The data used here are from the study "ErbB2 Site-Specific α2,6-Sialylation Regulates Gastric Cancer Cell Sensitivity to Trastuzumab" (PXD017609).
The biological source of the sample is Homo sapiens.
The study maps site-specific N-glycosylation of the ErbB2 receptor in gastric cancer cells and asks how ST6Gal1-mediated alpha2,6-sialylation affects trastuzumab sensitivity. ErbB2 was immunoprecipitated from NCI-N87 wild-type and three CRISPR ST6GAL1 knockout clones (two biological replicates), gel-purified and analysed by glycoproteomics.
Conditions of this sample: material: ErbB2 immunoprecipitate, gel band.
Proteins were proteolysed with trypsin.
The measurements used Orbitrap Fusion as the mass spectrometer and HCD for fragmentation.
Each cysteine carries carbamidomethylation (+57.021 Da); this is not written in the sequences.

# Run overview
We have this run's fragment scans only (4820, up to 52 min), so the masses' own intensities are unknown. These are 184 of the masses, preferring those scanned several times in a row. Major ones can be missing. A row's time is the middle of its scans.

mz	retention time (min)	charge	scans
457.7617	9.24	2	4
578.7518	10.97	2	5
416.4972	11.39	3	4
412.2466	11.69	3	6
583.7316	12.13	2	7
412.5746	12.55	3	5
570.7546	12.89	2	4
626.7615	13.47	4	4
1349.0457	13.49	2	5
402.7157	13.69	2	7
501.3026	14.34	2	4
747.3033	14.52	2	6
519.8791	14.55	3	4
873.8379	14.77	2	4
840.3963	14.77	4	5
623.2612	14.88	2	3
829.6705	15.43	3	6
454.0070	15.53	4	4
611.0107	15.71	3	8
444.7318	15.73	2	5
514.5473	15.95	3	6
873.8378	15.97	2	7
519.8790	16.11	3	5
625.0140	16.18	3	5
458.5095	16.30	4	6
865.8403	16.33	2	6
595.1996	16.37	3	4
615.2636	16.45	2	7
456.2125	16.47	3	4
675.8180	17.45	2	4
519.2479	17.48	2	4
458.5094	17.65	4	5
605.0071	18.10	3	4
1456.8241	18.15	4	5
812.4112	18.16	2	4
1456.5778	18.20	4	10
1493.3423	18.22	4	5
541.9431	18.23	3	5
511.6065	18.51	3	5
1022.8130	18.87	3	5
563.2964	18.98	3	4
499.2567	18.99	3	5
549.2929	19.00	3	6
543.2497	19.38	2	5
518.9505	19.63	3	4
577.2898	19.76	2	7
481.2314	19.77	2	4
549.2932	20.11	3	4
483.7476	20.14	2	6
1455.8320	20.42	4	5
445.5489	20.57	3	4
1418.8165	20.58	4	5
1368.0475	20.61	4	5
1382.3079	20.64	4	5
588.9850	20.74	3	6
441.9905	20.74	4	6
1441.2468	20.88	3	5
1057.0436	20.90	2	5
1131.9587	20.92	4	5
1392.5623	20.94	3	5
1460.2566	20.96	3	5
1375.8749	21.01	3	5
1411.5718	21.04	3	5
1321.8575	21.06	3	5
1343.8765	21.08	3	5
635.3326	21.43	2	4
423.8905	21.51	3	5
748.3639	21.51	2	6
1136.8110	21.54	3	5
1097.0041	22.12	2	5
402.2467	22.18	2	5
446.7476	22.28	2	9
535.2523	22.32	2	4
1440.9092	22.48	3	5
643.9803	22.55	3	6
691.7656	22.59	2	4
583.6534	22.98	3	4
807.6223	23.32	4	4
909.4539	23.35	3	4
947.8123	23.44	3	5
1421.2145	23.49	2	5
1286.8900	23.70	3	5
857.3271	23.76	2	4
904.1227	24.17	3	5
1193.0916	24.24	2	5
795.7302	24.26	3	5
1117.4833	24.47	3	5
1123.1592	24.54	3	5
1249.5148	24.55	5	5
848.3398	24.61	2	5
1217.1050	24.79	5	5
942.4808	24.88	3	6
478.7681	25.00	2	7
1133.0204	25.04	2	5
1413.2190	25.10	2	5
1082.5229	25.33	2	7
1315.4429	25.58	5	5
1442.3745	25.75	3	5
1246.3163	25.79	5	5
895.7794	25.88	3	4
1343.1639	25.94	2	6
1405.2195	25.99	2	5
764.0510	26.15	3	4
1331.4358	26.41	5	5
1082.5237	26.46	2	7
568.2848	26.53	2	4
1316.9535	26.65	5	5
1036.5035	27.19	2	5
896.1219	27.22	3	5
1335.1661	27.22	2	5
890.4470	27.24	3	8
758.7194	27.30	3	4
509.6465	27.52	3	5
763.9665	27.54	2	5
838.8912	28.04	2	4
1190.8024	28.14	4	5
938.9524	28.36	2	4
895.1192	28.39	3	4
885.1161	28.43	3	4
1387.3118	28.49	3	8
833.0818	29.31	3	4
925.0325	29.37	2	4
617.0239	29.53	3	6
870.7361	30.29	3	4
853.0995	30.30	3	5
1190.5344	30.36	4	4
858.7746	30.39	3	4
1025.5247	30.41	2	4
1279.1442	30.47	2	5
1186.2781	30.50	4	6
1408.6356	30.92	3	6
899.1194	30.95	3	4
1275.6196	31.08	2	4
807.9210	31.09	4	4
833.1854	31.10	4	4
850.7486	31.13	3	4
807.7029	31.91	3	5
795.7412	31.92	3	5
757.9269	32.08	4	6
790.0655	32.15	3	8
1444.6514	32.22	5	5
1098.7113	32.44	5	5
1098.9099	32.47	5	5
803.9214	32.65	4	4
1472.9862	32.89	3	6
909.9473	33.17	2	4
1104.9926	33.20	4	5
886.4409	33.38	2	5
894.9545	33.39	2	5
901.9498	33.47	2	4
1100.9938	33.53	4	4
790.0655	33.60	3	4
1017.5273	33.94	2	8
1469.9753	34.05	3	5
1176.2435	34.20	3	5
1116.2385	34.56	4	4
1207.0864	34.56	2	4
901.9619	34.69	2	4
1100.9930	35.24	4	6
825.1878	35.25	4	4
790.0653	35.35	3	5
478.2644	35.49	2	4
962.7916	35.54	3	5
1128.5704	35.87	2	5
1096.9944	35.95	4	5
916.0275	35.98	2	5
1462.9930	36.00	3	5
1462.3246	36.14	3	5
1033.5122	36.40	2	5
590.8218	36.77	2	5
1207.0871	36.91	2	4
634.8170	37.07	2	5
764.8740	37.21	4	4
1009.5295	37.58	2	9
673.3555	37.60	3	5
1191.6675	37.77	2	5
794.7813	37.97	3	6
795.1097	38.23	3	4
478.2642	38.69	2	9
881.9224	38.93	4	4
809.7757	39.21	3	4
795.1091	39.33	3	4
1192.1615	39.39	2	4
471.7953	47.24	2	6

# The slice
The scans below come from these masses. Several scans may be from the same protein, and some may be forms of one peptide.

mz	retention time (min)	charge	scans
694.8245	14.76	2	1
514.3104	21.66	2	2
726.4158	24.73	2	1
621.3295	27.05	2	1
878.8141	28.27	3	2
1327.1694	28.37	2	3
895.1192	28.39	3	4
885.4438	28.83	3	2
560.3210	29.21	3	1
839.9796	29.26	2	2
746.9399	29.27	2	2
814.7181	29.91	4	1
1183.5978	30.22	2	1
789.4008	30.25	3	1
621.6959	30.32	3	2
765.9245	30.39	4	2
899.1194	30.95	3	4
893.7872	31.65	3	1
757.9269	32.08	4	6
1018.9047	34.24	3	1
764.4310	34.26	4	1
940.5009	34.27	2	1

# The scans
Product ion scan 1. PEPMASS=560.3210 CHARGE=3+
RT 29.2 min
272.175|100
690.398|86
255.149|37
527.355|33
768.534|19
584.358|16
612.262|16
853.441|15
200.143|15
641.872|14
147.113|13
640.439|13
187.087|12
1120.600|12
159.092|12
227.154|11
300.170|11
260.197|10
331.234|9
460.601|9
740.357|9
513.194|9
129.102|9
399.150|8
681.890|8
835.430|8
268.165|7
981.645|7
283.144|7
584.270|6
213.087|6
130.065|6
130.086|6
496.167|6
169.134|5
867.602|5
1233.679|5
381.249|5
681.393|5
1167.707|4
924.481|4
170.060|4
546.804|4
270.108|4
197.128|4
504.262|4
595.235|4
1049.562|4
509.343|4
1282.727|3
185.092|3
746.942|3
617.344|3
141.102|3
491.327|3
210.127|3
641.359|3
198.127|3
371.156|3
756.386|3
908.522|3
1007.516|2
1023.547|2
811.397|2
Ranking:
1. WIPDGENVKIPVAIK - very strong
Ions assigned: a2+ (272.18); y13++ (690.40); y5+ (527.36); y7+ (768.53); y11++ (584.36); internal-PDGENV (612.26); y12++ (641.87); y1+ (147.11); y6+ (640.44); immonium W (159.09); b2+ (300.17); y2+ (260.20); y3+ (331.23); y13+++ (460.60); internal-PDGEN (513.19); y1-H2O+ (129.10); internal-PDGE (399.15); y13-NH3++ (681.89); internal-PVA (268.17); y9+ (981.65); internal-PD (213.09); y1-NH3+ (130.09); internal-PV-CO (169.13); y8+ (867.60); internal-IPVA (381.25); y13-H2O++ (681.39); y11+ (1167.71); internal-PDG (270.11); internal-PV (197.13); y12+ (1282.73); internal-PD-CO (185.09); y14++ (746.94); y9++ (491.33)

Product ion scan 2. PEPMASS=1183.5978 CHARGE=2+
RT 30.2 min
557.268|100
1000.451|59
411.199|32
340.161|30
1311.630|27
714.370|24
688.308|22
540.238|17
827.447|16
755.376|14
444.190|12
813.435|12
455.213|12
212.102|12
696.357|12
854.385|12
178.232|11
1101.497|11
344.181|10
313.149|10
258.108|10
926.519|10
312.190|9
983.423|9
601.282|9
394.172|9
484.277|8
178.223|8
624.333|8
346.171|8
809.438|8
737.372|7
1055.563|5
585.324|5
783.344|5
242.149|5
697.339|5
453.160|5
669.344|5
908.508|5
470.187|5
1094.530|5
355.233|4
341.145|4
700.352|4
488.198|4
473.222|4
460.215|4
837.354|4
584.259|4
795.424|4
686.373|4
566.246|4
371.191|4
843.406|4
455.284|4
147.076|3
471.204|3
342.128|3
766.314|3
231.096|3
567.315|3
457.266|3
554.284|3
Ranking:
1. LLQETELVEPLTPSGAMPNQAQ - very strong
Ions assigned: y5+ (557.27); y10+ (1000.45); internal-PNQA (411.20); internal-PNQ (340.16); y13+ (1311.63); b6+ (714.37); y6+ (688.31); y5-NH3+ (540.24); b7+ (827.45); internal-PSGAM (444.19); internal-PN (212.10); b6-H2O+ (696.36); y11+ (1101.50); internal-TEL (344.18); internal-PSGA (313.15); internal-QE (258.11); b8+ (926.52); internal-PLT (312.19); y10-NH3+ (983.42); b4+ (484.28); y3+ (346.17); b7-H2O+ (809.44); b9+ (1055.56); b5+ (585.32); internal-LQ (242.15); b6-NH3+ (697.34); b8-H2O+ (908.51); b3+ (355.23); internal-QETE (488.20); internal-ETEL (473.22); y4+ (460.22); a6+ (686.37); internal-LQE (371.19); y1+ (147.08); internal-MPNQ (471.20); internal-ET (231.10); b5-H2O+ (567.32)

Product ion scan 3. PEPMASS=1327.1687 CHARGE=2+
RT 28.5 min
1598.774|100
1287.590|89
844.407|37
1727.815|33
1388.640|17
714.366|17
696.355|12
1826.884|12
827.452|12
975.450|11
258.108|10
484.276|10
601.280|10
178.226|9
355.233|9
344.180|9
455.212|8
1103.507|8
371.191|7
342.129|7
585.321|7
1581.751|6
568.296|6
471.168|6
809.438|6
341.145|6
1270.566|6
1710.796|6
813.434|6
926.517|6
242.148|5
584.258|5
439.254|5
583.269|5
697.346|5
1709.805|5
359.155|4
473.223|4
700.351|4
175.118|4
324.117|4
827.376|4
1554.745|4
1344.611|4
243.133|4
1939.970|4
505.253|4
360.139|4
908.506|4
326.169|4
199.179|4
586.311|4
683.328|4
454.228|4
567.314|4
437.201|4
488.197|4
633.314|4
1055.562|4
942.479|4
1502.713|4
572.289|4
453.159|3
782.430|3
Against scan 2, this peptide measures about 287.14 Da heavier. Shared peaks include that scan's b3+, b4+, b5+, b6+, b7+, b8+ and b9+. Shifted by that mass: scan 2's y3+ to 633.31 (y5+ here), y5+ to 844.41 (y7+ here), y6+ to 975.45 (y8+ here), y10+ to 1287.59 (y12+ here), y11+ to 1388.64 (y13+ here).
Ranking:
1. LLQETELVEPLTPSGAMPNQAQMR - very strong
Ions assigned: y15+ (1598.77); y12+ (1287.59); y7+ (844.41); y16+ (1727.82); y13+ (1388.64); b6+ (714.37); b6-H2O+ (696.36); y17+ (1826.88); b7+ (827.45); y8+ (975.45); internal-QE (258.11); b4+ (484.28); b3+ (355.23); internal-TEL (344.18); y10+ (1103.51); internal-LQE (371.19); internal-ETE-H2O (342.13); b5+ (585.32); y15-NH3+ (1581.75); b5-NH3+ (568.30); b7-H2O+ (809.44); internal-QET-H2O (341.15); y12-NH3+ (1270.57); y16-NH3+ (1710.80); b8+ (926.52); internal-LQ (242.15); internal-LVEP (439.25); b6-NH3+ (697.35); y16-H2O+ (1709.81); internal-QET (359.16); internal-ETEL (473.22); y1+ (175.12); y7-NH3+ (827.38); internal-EL (243.13); y18+ (1939.97); y4+ (505.25); internal-ETE (360.14); b8-H2O+ (908.51); internal-VEP (326.17); a2+ (199.18); b5-H2O+ (567.31); internal-QETE (488.20); y5+ (633.31); b9+ (1055.56)

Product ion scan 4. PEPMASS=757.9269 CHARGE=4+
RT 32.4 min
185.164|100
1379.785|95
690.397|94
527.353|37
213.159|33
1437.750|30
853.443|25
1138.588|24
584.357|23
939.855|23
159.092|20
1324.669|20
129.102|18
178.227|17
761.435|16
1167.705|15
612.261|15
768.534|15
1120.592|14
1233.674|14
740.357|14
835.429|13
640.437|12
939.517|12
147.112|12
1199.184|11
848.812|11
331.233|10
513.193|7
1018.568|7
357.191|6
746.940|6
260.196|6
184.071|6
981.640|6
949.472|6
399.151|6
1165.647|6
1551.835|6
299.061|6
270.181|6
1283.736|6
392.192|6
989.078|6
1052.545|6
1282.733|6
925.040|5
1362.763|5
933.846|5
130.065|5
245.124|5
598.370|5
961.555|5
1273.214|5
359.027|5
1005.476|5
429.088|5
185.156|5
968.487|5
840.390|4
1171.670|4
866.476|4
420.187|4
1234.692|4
Compared with scan 1, this peptide measures about 1349.74 Da heavier. Recurring here: that scan's y6+, y7+, y9+, y11+, y11++, y12+, y13++ and y14++.
Ranking:
1. VLGSGAFGTVYKGIWIPDGENVKIPVAIK - very strong
Ions assigned: a2+ (185.16); y13+ (1379.79); y13++ (690.40); y5+ (527.35); b2+ (213.16); y11++ (584.36); y27+++ 13C (939.86); immonium W (159.09); y1-H2O+ (129.10); y11+ (1167.71); internal-PDGENV (612.26); y7+ (768.53); y6+ (640.44); y27+++ (939.52); y1+ (147.11); y22++ (1199.18); y23+++ (848.81); y3+ (331.23); internal-PDGEN (513.19); internal-GIW (357.19); y14++ (746.94); y2+ (260.20); y9+ (981.64); internal-PDGE (399.15); b3+ (270.18); y12+ 13C (1283.74); y18++ (989.08); b11+ (1052.55); y12+ (1282.73); y13-NH3+ (1362.76)

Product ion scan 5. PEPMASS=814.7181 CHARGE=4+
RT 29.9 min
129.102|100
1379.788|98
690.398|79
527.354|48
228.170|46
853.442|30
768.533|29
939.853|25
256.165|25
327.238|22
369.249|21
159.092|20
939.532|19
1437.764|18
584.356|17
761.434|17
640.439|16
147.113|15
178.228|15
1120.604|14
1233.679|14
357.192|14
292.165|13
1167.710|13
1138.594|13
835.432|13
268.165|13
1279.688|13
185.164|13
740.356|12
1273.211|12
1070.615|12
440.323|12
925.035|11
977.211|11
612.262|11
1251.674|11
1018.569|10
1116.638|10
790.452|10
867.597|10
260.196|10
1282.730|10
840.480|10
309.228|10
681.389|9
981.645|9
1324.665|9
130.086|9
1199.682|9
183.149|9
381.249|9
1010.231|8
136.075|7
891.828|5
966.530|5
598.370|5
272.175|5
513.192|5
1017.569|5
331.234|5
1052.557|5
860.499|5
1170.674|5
Against scan 4, this peptide measures about 227.16 Da heavier. Shared peaks include scan 4's y6+, y7+, y9+, y11+, y11++, y12+, y13+ and y13++. Moved by the same mass: that scan's b2+ to 440.32 (b4+ here).
Ranking:
1. VKVLGSGAFGTVYKGIWIPDGENVKIPVAIK - very strong
Ions assigned: y1-H2O+ (129.10); y13+ (1379.79); y13++ (690.40); y5+ (527.35); b2+ (228.17); y7+ (768.53); b3+ (327.24); immonium W (159.09); y11++ (584.36); y6+ (640.44); y1+ (147.11); internal-GIW (357.19); internal-YK (292.17); y11+ (1167.71); internal-PVA (268.17); y19++ (1070.62); b4+ (440.32); y17++ (925.04); y28+++ (977.21); internal-PDGENV (612.26); b12+ (1116.64); y8+ (867.60); y2+ (260.20); y12+ (1282.73); b3-H2O+ (309.23); y13-H2O++ (681.39); y9+ (981.65); y1-NH3+ (130.09); internal-IPVA (381.25); y29+++ (1010.23); immonium Y (136.08); internal-PDGEN (513.19); b11+ (1017.57); y3+ (331.23); y21++ (1170.67)

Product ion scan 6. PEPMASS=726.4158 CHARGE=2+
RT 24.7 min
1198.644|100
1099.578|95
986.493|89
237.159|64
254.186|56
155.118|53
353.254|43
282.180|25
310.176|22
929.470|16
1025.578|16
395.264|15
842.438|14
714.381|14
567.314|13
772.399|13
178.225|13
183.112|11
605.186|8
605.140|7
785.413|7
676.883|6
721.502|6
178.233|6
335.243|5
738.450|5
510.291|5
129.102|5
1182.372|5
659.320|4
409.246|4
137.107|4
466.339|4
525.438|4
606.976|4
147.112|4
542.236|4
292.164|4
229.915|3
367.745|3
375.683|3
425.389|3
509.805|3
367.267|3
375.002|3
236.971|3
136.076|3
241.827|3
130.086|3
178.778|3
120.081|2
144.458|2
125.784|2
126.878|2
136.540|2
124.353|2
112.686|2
Ranking: not identified

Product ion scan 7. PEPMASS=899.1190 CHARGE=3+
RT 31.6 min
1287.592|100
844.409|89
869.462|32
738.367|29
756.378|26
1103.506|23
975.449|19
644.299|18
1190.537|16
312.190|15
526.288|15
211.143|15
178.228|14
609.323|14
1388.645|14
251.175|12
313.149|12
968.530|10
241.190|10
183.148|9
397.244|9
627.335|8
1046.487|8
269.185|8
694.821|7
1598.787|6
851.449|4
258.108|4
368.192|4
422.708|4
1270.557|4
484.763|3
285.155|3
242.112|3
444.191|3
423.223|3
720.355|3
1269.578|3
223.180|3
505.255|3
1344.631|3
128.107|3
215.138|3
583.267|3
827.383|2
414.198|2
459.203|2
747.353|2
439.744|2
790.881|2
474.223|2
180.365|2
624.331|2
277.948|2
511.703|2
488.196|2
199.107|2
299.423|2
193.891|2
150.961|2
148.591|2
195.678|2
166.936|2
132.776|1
Against scan 3, the neutral mass is about 42.01 Da heavier. Recurring here: scan 3's y4+, y7+, y8+, y10+, y12+, y13+ and y15+. Shifted by that mass: scan 3's b3+ to 397.24, b4+ to 526.29, b5+ to 627.34, b6+ to 756.38, b7+ to 869.46.
Ranking:
1. [+42.0106]-LLQETELVEPLTPSGAMPNQAQMR - strong
Ions assigned: y12+ (1287.59); y7+ (844.41); b7+ (869.46); b6-H2O+ (738.37); b6+ (756.38); y10+ (1103.51); y8+ (975.45); y12++ (644.30); y11+ (1190.54); internal-PLT (312.19); b4+ (526.29); internal-PL (211.14); b5-H2O+ (609.32); y13+ (1388.65); b2-H2O+ (251.18); internal-PSGA (313.15); b8+ (968.53); a2+ (241.19); internal-PL-CO (183.15); b3+ (397.24); b5+ (627.34); y9+ (1046.49); b2+ (269.19); y13++ (694.82); y15+ (1598.79); b7-H2O+ (851.45); internal-QE (258.11); y7++ (422.71); y12-NH3+ (1270.56); internal-PSG (242.11); internal-PSGAM (444.19); y12-H2O+ (1269.58); y4+ (505.26); a1+ (128.11); internal-LT (215.14); y7-NH3+ (827.38); y7-NH3++ (414.20); internal-QAQM (459.20); y6+ (747.35); y15-H2O++ (790.88); internal-QETE (488.20); internal-TP (199.11)

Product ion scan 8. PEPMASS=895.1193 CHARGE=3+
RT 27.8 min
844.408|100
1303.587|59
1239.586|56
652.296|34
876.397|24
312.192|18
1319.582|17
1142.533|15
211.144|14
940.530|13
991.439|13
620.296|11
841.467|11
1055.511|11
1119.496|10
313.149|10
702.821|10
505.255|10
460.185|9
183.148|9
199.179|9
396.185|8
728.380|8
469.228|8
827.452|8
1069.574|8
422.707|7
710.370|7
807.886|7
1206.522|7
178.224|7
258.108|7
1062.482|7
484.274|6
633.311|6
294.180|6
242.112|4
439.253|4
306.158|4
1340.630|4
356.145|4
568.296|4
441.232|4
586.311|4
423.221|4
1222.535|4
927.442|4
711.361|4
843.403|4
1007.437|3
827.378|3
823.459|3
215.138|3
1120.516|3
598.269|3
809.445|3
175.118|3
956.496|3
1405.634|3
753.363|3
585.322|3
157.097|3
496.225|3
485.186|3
Against scan 3, the neutral mass is about 30.01 Da heavier. Recurring here: that scan's b4+, b5+, y1+, y4+, y5+ and y7+.
Ranking:
1. LLQETE[+14.0157]LVEPLTPSGAM[+15.9949]PNQAQMR - strong
Ions assigned: y7+ (844.41); y12+ (1303.59); y12-CH4SO+ (1239.59); y12++ (652.30); internal-PLT (312.19); y11-CH4SO+ (1142.53); internal-PL (211.14); b8+ (940.53); y8+ (991.44); y12-CH4SO++ (620.30); b7+ (841.47); y10+ (1119.50); internal-PSGA (313.15); y13++ (702.82); y4+ (505.26); internal-PSGAM[+15.9949] (460.19); internal-PL-CO (183.15); a2+ (199.18); b6+ (728.38); b9+ (1069.57); y7++ (422.71); b6-H2O+ (710.37); y15++ (807.89); y11+ (1206.52); internal-QE (258.11); y9+ (1062.48); b4+ (484.27); y5+ (633.31); internal-PLT-H2O (294.18); internal-PSG (242.11); internal-LVEP (439.25); y2+ (306.16); y13-CH4SO+ (1340.63); b5-NH3+ (568.30); internal-EPLT (441.23); y8-CH4SO+ (927.44); b6-NH3+ (711.36); y7-NH3+ (827.38); b7-H2O+ (823.46); internal-LT (215.14); y1+ (175.12); b5+ (585.32); y8++ (496.23)

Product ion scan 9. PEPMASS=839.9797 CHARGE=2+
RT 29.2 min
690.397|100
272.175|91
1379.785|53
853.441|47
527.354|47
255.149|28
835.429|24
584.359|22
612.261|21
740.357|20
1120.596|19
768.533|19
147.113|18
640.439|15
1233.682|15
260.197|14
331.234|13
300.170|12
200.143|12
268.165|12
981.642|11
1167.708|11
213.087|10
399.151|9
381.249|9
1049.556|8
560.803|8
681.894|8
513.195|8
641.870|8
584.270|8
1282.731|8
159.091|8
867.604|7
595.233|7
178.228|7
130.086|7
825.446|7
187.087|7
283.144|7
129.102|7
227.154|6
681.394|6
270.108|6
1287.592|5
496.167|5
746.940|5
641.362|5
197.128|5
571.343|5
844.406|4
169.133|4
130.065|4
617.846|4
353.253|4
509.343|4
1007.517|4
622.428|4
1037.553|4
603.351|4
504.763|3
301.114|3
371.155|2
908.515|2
The same neutral mass as scan 1, in a different charge state and at about the same time. Recurring here: that scan's y8+, y9+, y11+, y11++, y12+, y12++, y13++ and y14++.
Ranking:
1. WIPDGENVKIPVAIK - very strong
Ions assigned: y13++ (690.40); a2+ (272.18); y13+ (1379.79); y5+ (527.35); y11++ (584.36); internal-PDGENV (612.26); y7+ (768.53); y1+ (147.11); y6+ (640.44); y2+ (260.20); y3+ (331.23); b2+ (300.17); internal-PVA (268.17); y9+ (981.64); y11+ (1167.71); internal-PD (213.09); internal-PDGE (399.15); internal-IPVA (381.25); y13-H2O++ 13C (681.89); internal-PDGEN (513.20); y12++ (641.87); y12+ (1282.73); immonium W (159.09); y8+ (867.60); y1-NH3+ (130.09); y1-H2O+ (129.10); y13-H2O++ (681.39); internal-PDG (270.11); y14++ (746.94); internal-PV (197.13); internal-PV-CO (169.13); internal-GEN (301.11)

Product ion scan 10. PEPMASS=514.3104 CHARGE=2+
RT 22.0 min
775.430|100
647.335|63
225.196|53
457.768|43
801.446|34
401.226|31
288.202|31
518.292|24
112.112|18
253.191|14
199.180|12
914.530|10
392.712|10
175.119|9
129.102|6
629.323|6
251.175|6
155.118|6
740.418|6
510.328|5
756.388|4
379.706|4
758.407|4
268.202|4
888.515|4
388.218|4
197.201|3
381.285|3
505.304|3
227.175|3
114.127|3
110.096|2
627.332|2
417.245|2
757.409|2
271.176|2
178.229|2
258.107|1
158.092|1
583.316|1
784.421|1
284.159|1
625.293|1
Ranking:
1. [+26.0157]-ILKETELR - very weak
Ions assigned: y6+ (775.43); y5+ (647.34); a2+ (225.20); y2+ (288.20); y4+ (518.29); a1+ (112.11); b2+ (253.19); y1+ (175.12); y5-H2O+ (629.32); b6+ (740.42); b4+ (510.33); y6-NH3++ (379.71); y6-NH3+ (758.41); y7+ (888.52); y6++ (388.22); b3+ (381.29); prec-H2O++ (505.30); y3+ (417.25); y2-NH3+ (271.18); y1-NH3+ (158.09)

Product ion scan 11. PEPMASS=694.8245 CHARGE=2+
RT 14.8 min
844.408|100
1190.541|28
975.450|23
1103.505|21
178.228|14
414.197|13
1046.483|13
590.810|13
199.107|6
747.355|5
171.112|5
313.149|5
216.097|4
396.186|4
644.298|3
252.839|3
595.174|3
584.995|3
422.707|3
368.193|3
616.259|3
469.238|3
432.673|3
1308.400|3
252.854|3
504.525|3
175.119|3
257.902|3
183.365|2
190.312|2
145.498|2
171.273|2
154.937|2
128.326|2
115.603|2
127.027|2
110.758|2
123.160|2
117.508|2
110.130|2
Compared with scan 3, the neutral mass is about 1264.69 Da lighter. Shared peaks include scan 3's y1+, y7+, y8+ and y10+.
Ranking:
1. TPSGAMPNQAQMR - very strong
Ions assigned: y7+ (844.41); y11+ (1190.54); y8+ (975.45); y10+ (1103.51); b5+ (414.20); y9+ (1046.48); b2+ (199.11); y6+ (747.36); a2+ (171.11); internal-PSGA (313.15); internal-SGA (216.10); b5-H2O+ (396.19); y12++ (644.30); y7++ (422.71); y1+ (175.12)

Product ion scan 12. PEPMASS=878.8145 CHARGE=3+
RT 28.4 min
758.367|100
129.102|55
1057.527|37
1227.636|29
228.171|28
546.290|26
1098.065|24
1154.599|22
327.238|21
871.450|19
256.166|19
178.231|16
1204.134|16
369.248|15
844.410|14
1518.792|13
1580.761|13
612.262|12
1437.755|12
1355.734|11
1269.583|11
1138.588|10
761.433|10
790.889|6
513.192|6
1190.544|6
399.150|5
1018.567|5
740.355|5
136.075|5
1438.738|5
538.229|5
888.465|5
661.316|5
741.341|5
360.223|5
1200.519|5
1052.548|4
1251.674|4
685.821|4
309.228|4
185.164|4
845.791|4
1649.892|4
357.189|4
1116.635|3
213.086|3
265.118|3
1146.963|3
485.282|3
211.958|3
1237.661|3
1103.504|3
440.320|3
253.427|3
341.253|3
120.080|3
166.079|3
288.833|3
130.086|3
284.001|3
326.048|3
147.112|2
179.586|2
Against scan 5, the neutral mass is about 621.42 Da lighter. Shared peaks include scan 5's b2+, b3+, b4+, b12+ and y1+. Moved by the same mass: scan 5's y9+ to 360.22 (y3+ here), y11+ to 546.29 (y5+ here), y12+ to 661.32 (y6+ here), y13+ to 758.37 (y7+ here).
Ranking:
1. VKVLGSGAFGTVYKGIWIPDGENVK - very strong
Ions assigned: y7+ (758.37); y1-H2O+ (129.10); y9+ (1057.53); y11+ (1227.64); b2+ (228.17); y5+ (546.29); y21++ (1098.07); y22++ (1154.60); b3+ (327.24); y8+ (871.45); y23++ (1204.13); y13+ (1518.79); internal-PDGENV (612.26); y12+ (1355.73); internal-PDGEN (513.19); internal-PDGE (399.15); y7-H2O+ (740.36); immonium Y (136.08); y16++ (888.47); y6+ (661.32); y7-NH3+ (741.34); y3+ (360.22); b3-H2O+ (309.23); y24+++ (845.79); internal-GIW (357.19); b12+ (1116.64); internal-PD (213.09); internal-KGIW (485.28); b4+ (440.32); internal-KVL (341.25); immonium F (120.08); y1-NH3+ (130.09); y1+ (147.11)

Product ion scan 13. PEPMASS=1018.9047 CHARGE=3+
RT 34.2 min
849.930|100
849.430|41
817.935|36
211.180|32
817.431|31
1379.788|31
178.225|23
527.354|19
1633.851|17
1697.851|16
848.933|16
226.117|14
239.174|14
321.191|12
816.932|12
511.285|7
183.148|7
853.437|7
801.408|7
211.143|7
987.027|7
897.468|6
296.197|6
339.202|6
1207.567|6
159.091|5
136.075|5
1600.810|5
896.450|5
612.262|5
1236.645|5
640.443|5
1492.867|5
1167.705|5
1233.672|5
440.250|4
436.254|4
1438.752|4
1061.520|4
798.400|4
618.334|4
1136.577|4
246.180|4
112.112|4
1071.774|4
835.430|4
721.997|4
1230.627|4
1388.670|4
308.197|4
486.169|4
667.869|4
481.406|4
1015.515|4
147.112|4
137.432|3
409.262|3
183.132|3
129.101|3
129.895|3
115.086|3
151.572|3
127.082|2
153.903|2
Ranking:
1. [+26.0157]-VLGSGAFGTVYKGIWIPDGENVKIPVAIK - very weak
Ions assigned: a2+ (211.18); y13+ (1379.79); y5+ (527.35); b2+ (239.17); b6+ (511.29); b3+ (296.20); immonium W (159.09); immonium Y (136.08); internal-PDGENV (612.26); y6+ (640.44); y14+ (1492.87); y11+ (1167.71); b5+ (440.25); y1+ (147.11); y1-H2O+ (129.10)

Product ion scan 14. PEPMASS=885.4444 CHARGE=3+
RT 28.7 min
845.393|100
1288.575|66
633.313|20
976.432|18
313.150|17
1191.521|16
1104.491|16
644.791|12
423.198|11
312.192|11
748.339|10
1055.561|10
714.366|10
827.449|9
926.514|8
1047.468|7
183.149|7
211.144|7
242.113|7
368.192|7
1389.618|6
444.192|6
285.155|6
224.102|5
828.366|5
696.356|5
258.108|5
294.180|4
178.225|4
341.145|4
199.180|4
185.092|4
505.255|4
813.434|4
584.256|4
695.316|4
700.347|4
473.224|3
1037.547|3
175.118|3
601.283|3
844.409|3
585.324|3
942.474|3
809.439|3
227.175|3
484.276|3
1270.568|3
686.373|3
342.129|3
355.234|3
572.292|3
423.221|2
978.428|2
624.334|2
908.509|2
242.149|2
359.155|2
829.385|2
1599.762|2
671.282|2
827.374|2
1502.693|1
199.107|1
Relative to scan 3, the neutral mass is about 0.99 Da heavier. Recurring here: that scan's b5+, b6+, b7+, b8+, b9+, y1+, y4+ and y5+. Moved by the same mass: scan 3's y7+ to 845.39, y8+ to 976.43, y10+ to 1104.49, y12+ to 1288.58, y13+ to 1389.62.
Ranking:
1. LLQETELVEPLTPSGAMPN[+0.9840]QAQMR - very strong
Ions assigned: y7+ (845.39); y12+ (1288.58); y5+ (633.31); y8+ (976.43); internal-PSGA (313.15); y11+ (1191.52); y10+ (1104.49); y12++ (644.79); y7++ (423.20); internal-PLT (312.19); y6+ (748.34); b9+ (1055.56); b6+ (714.37); b7+ (827.45); b8+ (926.51); y9+ (1047.47); internal-PL-CO (183.15); internal-PL (211.14); internal-PSG (242.11); y13+ (1389.62); internal-PSGAM (444.19); internal-PSG-H2O (224.10); y7-NH3+ (828.37); b6-H2O+ (696.36); internal-QE (258.11); internal-PLT-H2O (294.18); internal-PN[+0.9840]Q (341.15); a2+ (199.18); internal-PS (185.09); y4+ (505.26); y13++ (695.32); internal-ETEL (473.22); b9-H2O+ (1037.55); y1+ (175.12); b5+ (585.32); b7-H2O+ (809.44); b2+ (227.18); b4+ (484.28); y12-H2O+ (1270.57); a6+ (686.37); b3+ (355.23); b8-H2O+ (908.51); internal-LQ (242.15); internal-QET (359.16); y15+ (1599.76); internal-PN[+0.9840]QAQM (671.28); y14+ (1502.69); internal-TP (199.11)

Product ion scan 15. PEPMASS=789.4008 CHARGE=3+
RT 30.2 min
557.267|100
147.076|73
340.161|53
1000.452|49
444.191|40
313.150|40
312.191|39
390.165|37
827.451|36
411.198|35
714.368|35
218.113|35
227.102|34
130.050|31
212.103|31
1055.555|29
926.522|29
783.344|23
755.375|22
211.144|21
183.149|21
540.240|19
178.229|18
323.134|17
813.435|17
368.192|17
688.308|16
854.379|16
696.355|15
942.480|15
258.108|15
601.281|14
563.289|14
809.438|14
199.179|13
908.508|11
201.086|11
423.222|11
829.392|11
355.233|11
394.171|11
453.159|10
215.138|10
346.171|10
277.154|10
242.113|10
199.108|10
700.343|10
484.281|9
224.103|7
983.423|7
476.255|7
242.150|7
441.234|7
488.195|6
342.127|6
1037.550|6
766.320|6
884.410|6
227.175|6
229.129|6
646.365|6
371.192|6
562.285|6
Same neutral mass as scan 2, at another charge and at about the same time. The peaks in common include scan 2's b7+, b8+, b9+, y1+, y3+, y5+, y6+ and y10+.
Ranking:
1. LLQETELVEPLTPSGAMPNQAQ - very strong
Ions assigned: y5+ (557.27); y1+ (147.08); internal-PNQ (340.16); y10+ (1000.45); internal-PSGAM (444.19); internal-PSGA (313.15); internal-PLT (312.19); b7+ (827.45); internal-PNQA (411.20); b6+ (714.37); y2+ (218.11); internal-EP (227.10); y1-NH3+ (130.05); internal-PN (212.10); b9+ (1055.56); b8+ (926.52); internal-PL (211.14); internal-PL-CO (183.15); y5-NH3+ (540.24); y6+ (688.31); b6-H2O+ (696.36); internal-QE (258.11); b7-H2O+ (809.44); a2+ (199.18); b8-H2O+ (908.51); y2-NH3+ (201.09); b3+ (355.23); internal-LT (215.14); y3+ (346.17); internal-PSG (242.11); internal-TP (199.11); b4+ (484.28); internal-PSG-H2O (224.10); y10-NH3+ (983.42); internal-LQ (242.15); internal-EPLT (441.23); internal-QETE (488.20); b9-H2O+ (1037.55); b2+ (227.18); internal-LQE (371.19)

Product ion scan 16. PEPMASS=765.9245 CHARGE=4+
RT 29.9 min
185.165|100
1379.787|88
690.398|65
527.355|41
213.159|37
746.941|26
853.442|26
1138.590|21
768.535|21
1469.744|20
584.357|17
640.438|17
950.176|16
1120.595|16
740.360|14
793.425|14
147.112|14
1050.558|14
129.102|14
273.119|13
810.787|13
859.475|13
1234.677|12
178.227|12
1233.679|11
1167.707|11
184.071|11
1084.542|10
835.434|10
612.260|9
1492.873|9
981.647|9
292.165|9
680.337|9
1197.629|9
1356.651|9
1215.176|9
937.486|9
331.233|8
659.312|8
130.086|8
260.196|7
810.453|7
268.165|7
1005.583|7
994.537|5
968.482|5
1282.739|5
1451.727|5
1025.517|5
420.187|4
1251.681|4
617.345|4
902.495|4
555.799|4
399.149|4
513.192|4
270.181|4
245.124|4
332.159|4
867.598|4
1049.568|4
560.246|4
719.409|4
Compared with scan 4, the neutral mass is about 31.99 Da heavier. Shared peaks include scan 4's y7+, y9+, y11+, y11++, y12+, y13+, y13++ and y14++. Moved by the same mass, divided by the ion's charge: scan 4's y22++ to 1215.18, y23+++ to 859.48, y27+++ to 950.18.
Ranking:
1. VLGSGAFGTVYKGIW[+31.9898]IPDGENVKIPVAIK - moderate
Ions assigned: a2+ (185.17); y13+ (1379.79); y13++ (690.40); y5+ (527.36); b2+ (213.16); y14++ (746.94); y7+ (768.54); y11++ (584.36); y6+ (640.44); y27+++ (950.18); y1+ (147.11); y1-H2O+ (129.10); internal-GSGA (273.12); y22+++ 13C (810.79); y23+++ (859.48); y11+ (1167.71); internal-PDGENV (612.26); y14+ (1492.87); y9+ (981.65); internal-YK (292.17); y22++ (1215.18); y3+ (331.23); y1-NH3+ (130.09); y2+ (260.20); y22+++ (810.45); internal-PVA (268.17); y12+ (1282.74); internal-PDGE (399.15); internal-PDGEN (513.19); b3+ (270.18); internal-IW[+31.9898] (332.16); y8+ (867.60)

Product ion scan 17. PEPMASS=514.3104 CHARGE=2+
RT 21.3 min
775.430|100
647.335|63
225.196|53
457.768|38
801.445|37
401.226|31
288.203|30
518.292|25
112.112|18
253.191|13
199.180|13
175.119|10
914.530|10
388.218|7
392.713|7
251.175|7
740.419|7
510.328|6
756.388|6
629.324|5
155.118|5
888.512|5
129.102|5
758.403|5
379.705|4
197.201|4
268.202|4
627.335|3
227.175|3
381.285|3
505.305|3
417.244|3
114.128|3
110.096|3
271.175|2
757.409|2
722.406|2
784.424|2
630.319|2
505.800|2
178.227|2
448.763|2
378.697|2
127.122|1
Ranking:
1. [+26.0157]-ILKETELR - weak
Ions assigned: y6+ (775.43); y5+ (647.34); a2+ (225.20); y2+ (288.20); y4+ (518.29); a1+ (112.11); b2+ (253.19); y1+ (175.12); y6++ (388.22); b6+ (740.42); b4+ (510.33); y5-H2O+ (629.32); y7+ (888.51); y6-NH3+ (758.40); y6-NH3++ (379.71); b3+ (381.29); prec-H2O++ (505.31); y3+ (417.24); y2-NH3+ (271.18); b6-H2O+ (722.41); prec-NH3++ (505.80)

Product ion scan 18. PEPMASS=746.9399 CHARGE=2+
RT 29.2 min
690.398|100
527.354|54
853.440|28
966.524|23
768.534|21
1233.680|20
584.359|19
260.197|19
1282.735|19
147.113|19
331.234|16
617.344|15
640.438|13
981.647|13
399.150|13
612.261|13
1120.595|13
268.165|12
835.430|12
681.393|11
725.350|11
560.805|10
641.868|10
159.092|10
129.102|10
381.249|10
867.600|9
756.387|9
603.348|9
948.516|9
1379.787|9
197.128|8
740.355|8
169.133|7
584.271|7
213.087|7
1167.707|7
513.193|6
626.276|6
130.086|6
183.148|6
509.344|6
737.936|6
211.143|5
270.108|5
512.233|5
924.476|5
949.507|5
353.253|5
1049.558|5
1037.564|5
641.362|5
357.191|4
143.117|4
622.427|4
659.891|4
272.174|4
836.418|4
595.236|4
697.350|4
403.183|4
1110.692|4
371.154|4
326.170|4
Against scan 1, the neutral mass is about 186.08 Da lighter. Shared peaks include scan 1's y7+, y8+, y9+, y11+, y11++, y12+, y12++ and y13++.
Ranking:
1. IPDGENVKIPVAIK - very strong
Ions assigned: y13++ (690.40); y5+ (527.35); b8+ (853.44); b9+ (966.52); y7+ (768.53); b12+ (1233.68); y11++ (584.36); y2+ (260.20); y12+ (1282.74); y1+ (147.11); y3+ (331.23); b12++ (617.34); y6+ (640.44); y9+ (981.65); internal-PDGE (399.15); internal-PDGENV (612.26); internal-PVA (268.17); b8-H2O+ (835.43); y13-H2O++ (681.39); b7+ (725.35); y12++ (641.87); y1-H2O+ (129.10); internal-IPVA (381.25); y8+ (867.60); b9-H2O+ (948.52); y13+ (1379.79); internal-PV (197.13); internal-PV-CO (169.13); internal-PD (213.09); y11+ (1167.71); internal-PDGEN (513.19); b6+ (626.28); y1-NH3+ (130.09); a2+ (183.15); prec-H2O++ (737.94); b2+ (211.14); internal-PDG (270.11); b5+ (512.23); b9-NH3+ (949.51); b8-NH3+ (836.42); a7+ (697.35); y10+ (1110.69); b3+ (326.17)

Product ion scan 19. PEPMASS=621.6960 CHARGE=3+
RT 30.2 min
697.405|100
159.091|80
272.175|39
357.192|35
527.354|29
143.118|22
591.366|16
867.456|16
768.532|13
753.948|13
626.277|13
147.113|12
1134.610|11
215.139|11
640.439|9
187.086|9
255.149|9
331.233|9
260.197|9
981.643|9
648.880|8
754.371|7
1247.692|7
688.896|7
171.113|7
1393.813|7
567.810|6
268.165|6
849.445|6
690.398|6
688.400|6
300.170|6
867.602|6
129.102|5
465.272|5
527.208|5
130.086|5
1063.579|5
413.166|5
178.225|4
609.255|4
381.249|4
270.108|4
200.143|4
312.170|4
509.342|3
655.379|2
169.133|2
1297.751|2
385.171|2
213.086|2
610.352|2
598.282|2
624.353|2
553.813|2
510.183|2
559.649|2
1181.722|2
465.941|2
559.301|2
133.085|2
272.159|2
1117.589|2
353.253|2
Compared with scan 9, this peptide measures about 184.12 Da heavier. The peaks in common include that scan's y1+, y2+, y3+, y5+, y6+, y7+, y8+ and y9+.
Ranking:
1. GIWIPDGE[+14.0157]NVKIPVAIK - strong
Ions assigned: y13++ (697.41); immonium W (159.09); internal-IW-CO (272.18); b3+ (357.19); y5+ (527.35); a2+ (143.12); y11++ (591.37); y7+ (768.53); y14++ (753.95); internal-PDGE[+14.0157]NV (626.28); y1+ (147.11); y6+ (640.44); y3+ (331.23); y2+ (260.20); y9+ (981.64); y12++ (648.88); y13-NH3++ (688.90); b2+ (171.11); y13+ (1393.81); internal-PVA (268.17); y13-H2O++ (688.40); internal-IW (300.17); y8+ (867.60); y1-H2O+ (129.10); internal-PDGE[+14.0157]N (527.21); y1-NH3+ (130.09); internal-PDGE[+14.0157] (413.17); internal-IPVA (381.25); internal-PDG (270.11); internal-PD (213.09); y11+ (1181.72)

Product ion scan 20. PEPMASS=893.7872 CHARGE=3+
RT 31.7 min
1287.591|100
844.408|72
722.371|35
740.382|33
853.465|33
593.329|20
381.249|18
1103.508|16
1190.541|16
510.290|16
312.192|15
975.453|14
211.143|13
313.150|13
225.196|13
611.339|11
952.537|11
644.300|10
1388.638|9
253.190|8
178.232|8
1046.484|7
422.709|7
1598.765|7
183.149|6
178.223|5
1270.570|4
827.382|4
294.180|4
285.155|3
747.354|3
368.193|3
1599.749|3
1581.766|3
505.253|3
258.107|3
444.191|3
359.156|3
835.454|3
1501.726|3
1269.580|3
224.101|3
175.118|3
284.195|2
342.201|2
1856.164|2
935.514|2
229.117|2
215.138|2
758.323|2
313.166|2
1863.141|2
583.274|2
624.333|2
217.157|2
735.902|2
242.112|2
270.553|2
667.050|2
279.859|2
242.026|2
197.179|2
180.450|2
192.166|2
Relative to scan 3, this peptide measures about 26.02 Da heavier. Shared peaks include that scan's y1+, y4+, y7+, y8+, y10+, y12+, y13+ and y15+. Moved by the same mass: scan 3's b3+ to 381.25, b4+ to 510.29, b5+ to 611.34, b6+ to 740.38, b7+ to 853.47.
Ranking:
1. [+26.0157]-LLQETELVEPLTPSGAMPNQAQMR - strong
Ions assigned: y12+ (1287.59); y7+ (844.41); b6-H2O+ (722.37); b6+ (740.38); b7+ (853.47); b5-H2O+ (593.33); b3+ (381.25); y10+ (1103.51); y11+ (1190.54); b4+ (510.29); internal-PLT (312.19); y8+ (975.45); internal-PL (211.14); internal-PSGA (313.15); a2+ (225.20); b5+ (611.34); b8+ (952.54); y12++ (644.30); y13+ (1388.64); b2+ (253.19); y9+ (1046.48); y7++ (422.71); y15+ (1598.77); internal-PL-CO (183.15); y12-NH3+ (1270.57); y7-NH3+ (827.38); internal-PLT-H2O (294.18); y6+ (747.35); y15-NH3+ (1581.77); y4+ (505.25); internal-QE (258.11); internal-PSGAM (444.19); internal-QET (359.16); b7-H2O+ (835.45); y14+ (1501.73); y12-H2O+ (1269.58); internal-PSG-H2O (224.10); y1+ (175.12); internal-ELV (342.20); b8-NH3+ (935.51); internal-VE (229.12); internal-LT (215.14); internal-PSG (242.11)

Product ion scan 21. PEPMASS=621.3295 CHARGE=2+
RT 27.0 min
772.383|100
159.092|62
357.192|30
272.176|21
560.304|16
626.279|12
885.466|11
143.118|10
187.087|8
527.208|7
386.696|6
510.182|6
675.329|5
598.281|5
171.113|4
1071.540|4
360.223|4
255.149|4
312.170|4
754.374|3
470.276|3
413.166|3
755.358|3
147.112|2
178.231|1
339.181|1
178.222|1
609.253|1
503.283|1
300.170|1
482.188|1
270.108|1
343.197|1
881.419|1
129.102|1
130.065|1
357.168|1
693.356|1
Relative to scan 19, this peptide measures about 621.42 Da lighter. The peaks in common include that scan's b2+, b3+ and y1+. Shifted by that mass, divided by the ion's charge: that scan's y9+ to 360.22 (y3+ here), y11+ to 560.30 (y5+ here), y13+ to 772.38 (y7+ here), y13++ to 386.70 (y7++ here).
Ranking:
1. GIWIPDGE[+14.0157]NVK - strong
Ions assigned: y7+ (772.38); immonium W (159.09); b3+ (357.19); internal-IW-CO (272.18); y5+ (560.30); internal-PDGE[+14.0157]NV (626.28); y8+ (885.47); a2+ (143.12); internal-PDGE[+14.0157]N (527.21); y7++ (386.70); y6+ (675.33); b2+ (171.11); y9+ (1071.54); y3+ (360.22); y7-H2O+ (754.37); b4+ (470.28); internal-PDGE[+14.0157] (413.17); y7-NH3+ (755.36); y1+ (147.11); b3-H2O+ (339.18); y4+ (503.28); internal-IW (300.17); internal-PDG (270.11); y3-NH3+ (343.20); y1-H2O+ (129.10)

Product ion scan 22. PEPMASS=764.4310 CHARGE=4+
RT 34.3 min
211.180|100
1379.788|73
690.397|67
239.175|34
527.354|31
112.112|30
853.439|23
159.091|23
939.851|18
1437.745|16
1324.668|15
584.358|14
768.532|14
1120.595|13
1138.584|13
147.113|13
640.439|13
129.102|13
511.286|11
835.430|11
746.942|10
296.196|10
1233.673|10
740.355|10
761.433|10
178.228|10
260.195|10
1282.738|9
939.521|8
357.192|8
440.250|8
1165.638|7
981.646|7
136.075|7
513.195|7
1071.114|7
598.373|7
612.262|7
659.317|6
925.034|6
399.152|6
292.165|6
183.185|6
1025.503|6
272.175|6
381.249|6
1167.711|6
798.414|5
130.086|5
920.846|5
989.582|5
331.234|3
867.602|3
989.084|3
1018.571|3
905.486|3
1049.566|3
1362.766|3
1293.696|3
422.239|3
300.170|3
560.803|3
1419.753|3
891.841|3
Relative to scan 4, this peptide measures about 26.02 Da heavier. Shared peaks include that scan's y11+, y11++, y12+, y13+, y13++, y14++, y18++ and y27+++. Moved by the same mass: scan 4's b2+ to 239.18, b3+ to 296.20.
Ranking:
1. [+26.0157]-VLGSGAFGTVYKGIWIPDGENVKIPVAIK - strong
Ions assigned: a2+ (211.18); y13+ (1379.79); y13++ (690.40); b2+ (239.18); y5+ (527.35); immonium W (159.09); y27+++ 13C (939.85); y11++ (584.36); y7+ (768.53); y1+ (147.11); y6+ (640.44); y1-H2O+ (129.10); b6+ (511.29); y14++ (746.94); b3+ (296.20); y2+ (260.20); y12+ (1282.74); y27+++ (939.52); internal-GIW (357.19); b5+ (440.25); y9+ (981.65); immonium Y (136.08); internal-PDGEN (513.20); internal-PDGENV (612.26); y17++ (925.03); internal-PDGE (399.15); internal-YK (292.17); internal-IW-CO (272.18); internal-IPVA (381.25); y11+ (1167.71); b9-H2O+ (798.41); y1-NH3+ (130.09); y18++ 13C (989.58); y3+ (331.23); y8+ (867.60); y18++ (989.08); b5-H2O+ (422.24); internal-IW (300.17)

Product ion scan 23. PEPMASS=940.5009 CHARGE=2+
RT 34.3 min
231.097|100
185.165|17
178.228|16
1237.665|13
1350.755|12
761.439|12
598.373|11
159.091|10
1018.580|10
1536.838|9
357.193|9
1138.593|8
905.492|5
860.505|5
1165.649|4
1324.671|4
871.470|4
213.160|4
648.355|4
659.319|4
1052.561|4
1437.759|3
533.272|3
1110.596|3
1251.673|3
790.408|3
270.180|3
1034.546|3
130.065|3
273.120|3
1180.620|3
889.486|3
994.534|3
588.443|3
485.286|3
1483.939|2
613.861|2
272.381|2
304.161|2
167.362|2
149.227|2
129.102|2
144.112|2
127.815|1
Against scan 4, the neutral mass is about 1148.69 Da lighter. Shared peaks include scan 4's b2+, b3+ and b11+. Moved by the same mass: that scan's y13+ to 231.10 (y2+ here).
Ranking:
1. VLGSGAFGTVYKGIWIPD - very strong
Ions assigned: y2+ (231.10); a2+ (185.17); b13+ (1237.67); b14+ (1350.76); immonium W (159.09); b15+ (1536.84); internal-GIW (357.19); b10-H2O+ (871.47); b2+ (213.16); b11+ (1052.56); b9+ (790.41); b3+ (270.18); b11-H2O+ (1034.55); internal-GSGA (273.12); b12+ (1180.62); b10+ (889.49); internal-KGIW (485.29)

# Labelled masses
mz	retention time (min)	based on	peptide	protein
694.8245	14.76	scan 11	TPSGAMPNQAQMR	ERBB2
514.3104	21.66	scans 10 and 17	[+26.0157]-ILKETELR (only a guess)	ERBB2, if the peptide is right
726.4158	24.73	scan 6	unlabelled	-
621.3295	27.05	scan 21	GIWIPDGE[+14.0157]NVK	ERBB2
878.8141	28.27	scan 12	VKVLGSGAFGTVYKGIWIPDGENVK	ERBB2
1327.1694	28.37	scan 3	LLQETELVEPLTPSGAMPNQAQMR	ERBB2
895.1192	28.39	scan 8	LLQETE[+14.0157]LVEPLTPSGAM[+15.9949]PNQAQMR	ERBB2
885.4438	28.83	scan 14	LLQETELVEPLTPSGAMPN[+0.9840]QAQMR	ERBB2
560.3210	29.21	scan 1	WIPDGENVKIPVAIK	ERBB2
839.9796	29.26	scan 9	WIPDGENVKIPVAIK	ERBB2
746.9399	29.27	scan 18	IPDGENVKIPVAIK	ERBB2
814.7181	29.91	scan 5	VKVLGSGAFGTVYKGIWIPDGENVKIPVAIK	ERBB2
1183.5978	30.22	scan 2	LLQETELVEPLTPSGAMPNQAQ	ERBB2
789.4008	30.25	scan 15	LLQETELVEPLTPSGAMPNQAQ	ERBB2
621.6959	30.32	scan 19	GIWIPDGE[+14.0157]NVKIPVAIK	ERBB2
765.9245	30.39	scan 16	VLGSGAFGTVYKGIW[+31.9898]IPDGENVKIPVAIK (uncertain)	ERBB2, if the peptide is right
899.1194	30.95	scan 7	[+42.0106]-LLQETELVEPLTPSGAMPNQAQMR	ERBB2
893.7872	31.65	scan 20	[+26.0157]-LLQETELVEPLTPSGAMPNQAQMR	ERBB2
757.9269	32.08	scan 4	VLGSGAFGTVYKGIWIPDGENVKIPVAIK	ERBB2
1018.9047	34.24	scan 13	[+26.0157]-VLGSGAFGTVYKGIWIPDGENVKIPVAIK (only a guess)	ERBB2, if the peptide is right
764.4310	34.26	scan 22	[+26.0157]-VLGSGAFGTVYKGIWIPDGENVKIPVAIK	ERBB2
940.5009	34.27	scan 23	VLGSGAFGTVYKGIWIPD	ERBB2

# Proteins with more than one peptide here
- Scans 1, 2, 3, 4, 5, 7, 8, 9, 11, 12, 14, 15, 18, 19, 20, 21, 22 and 23: 11 peptides of Receptor tyrosine-protein kinase erbB-2 (ERBB2, P04626). These scans cover residues 690-713 and 723-753 of its 1255 residues. Scans 10, 13, 16 and 17 may belong here too.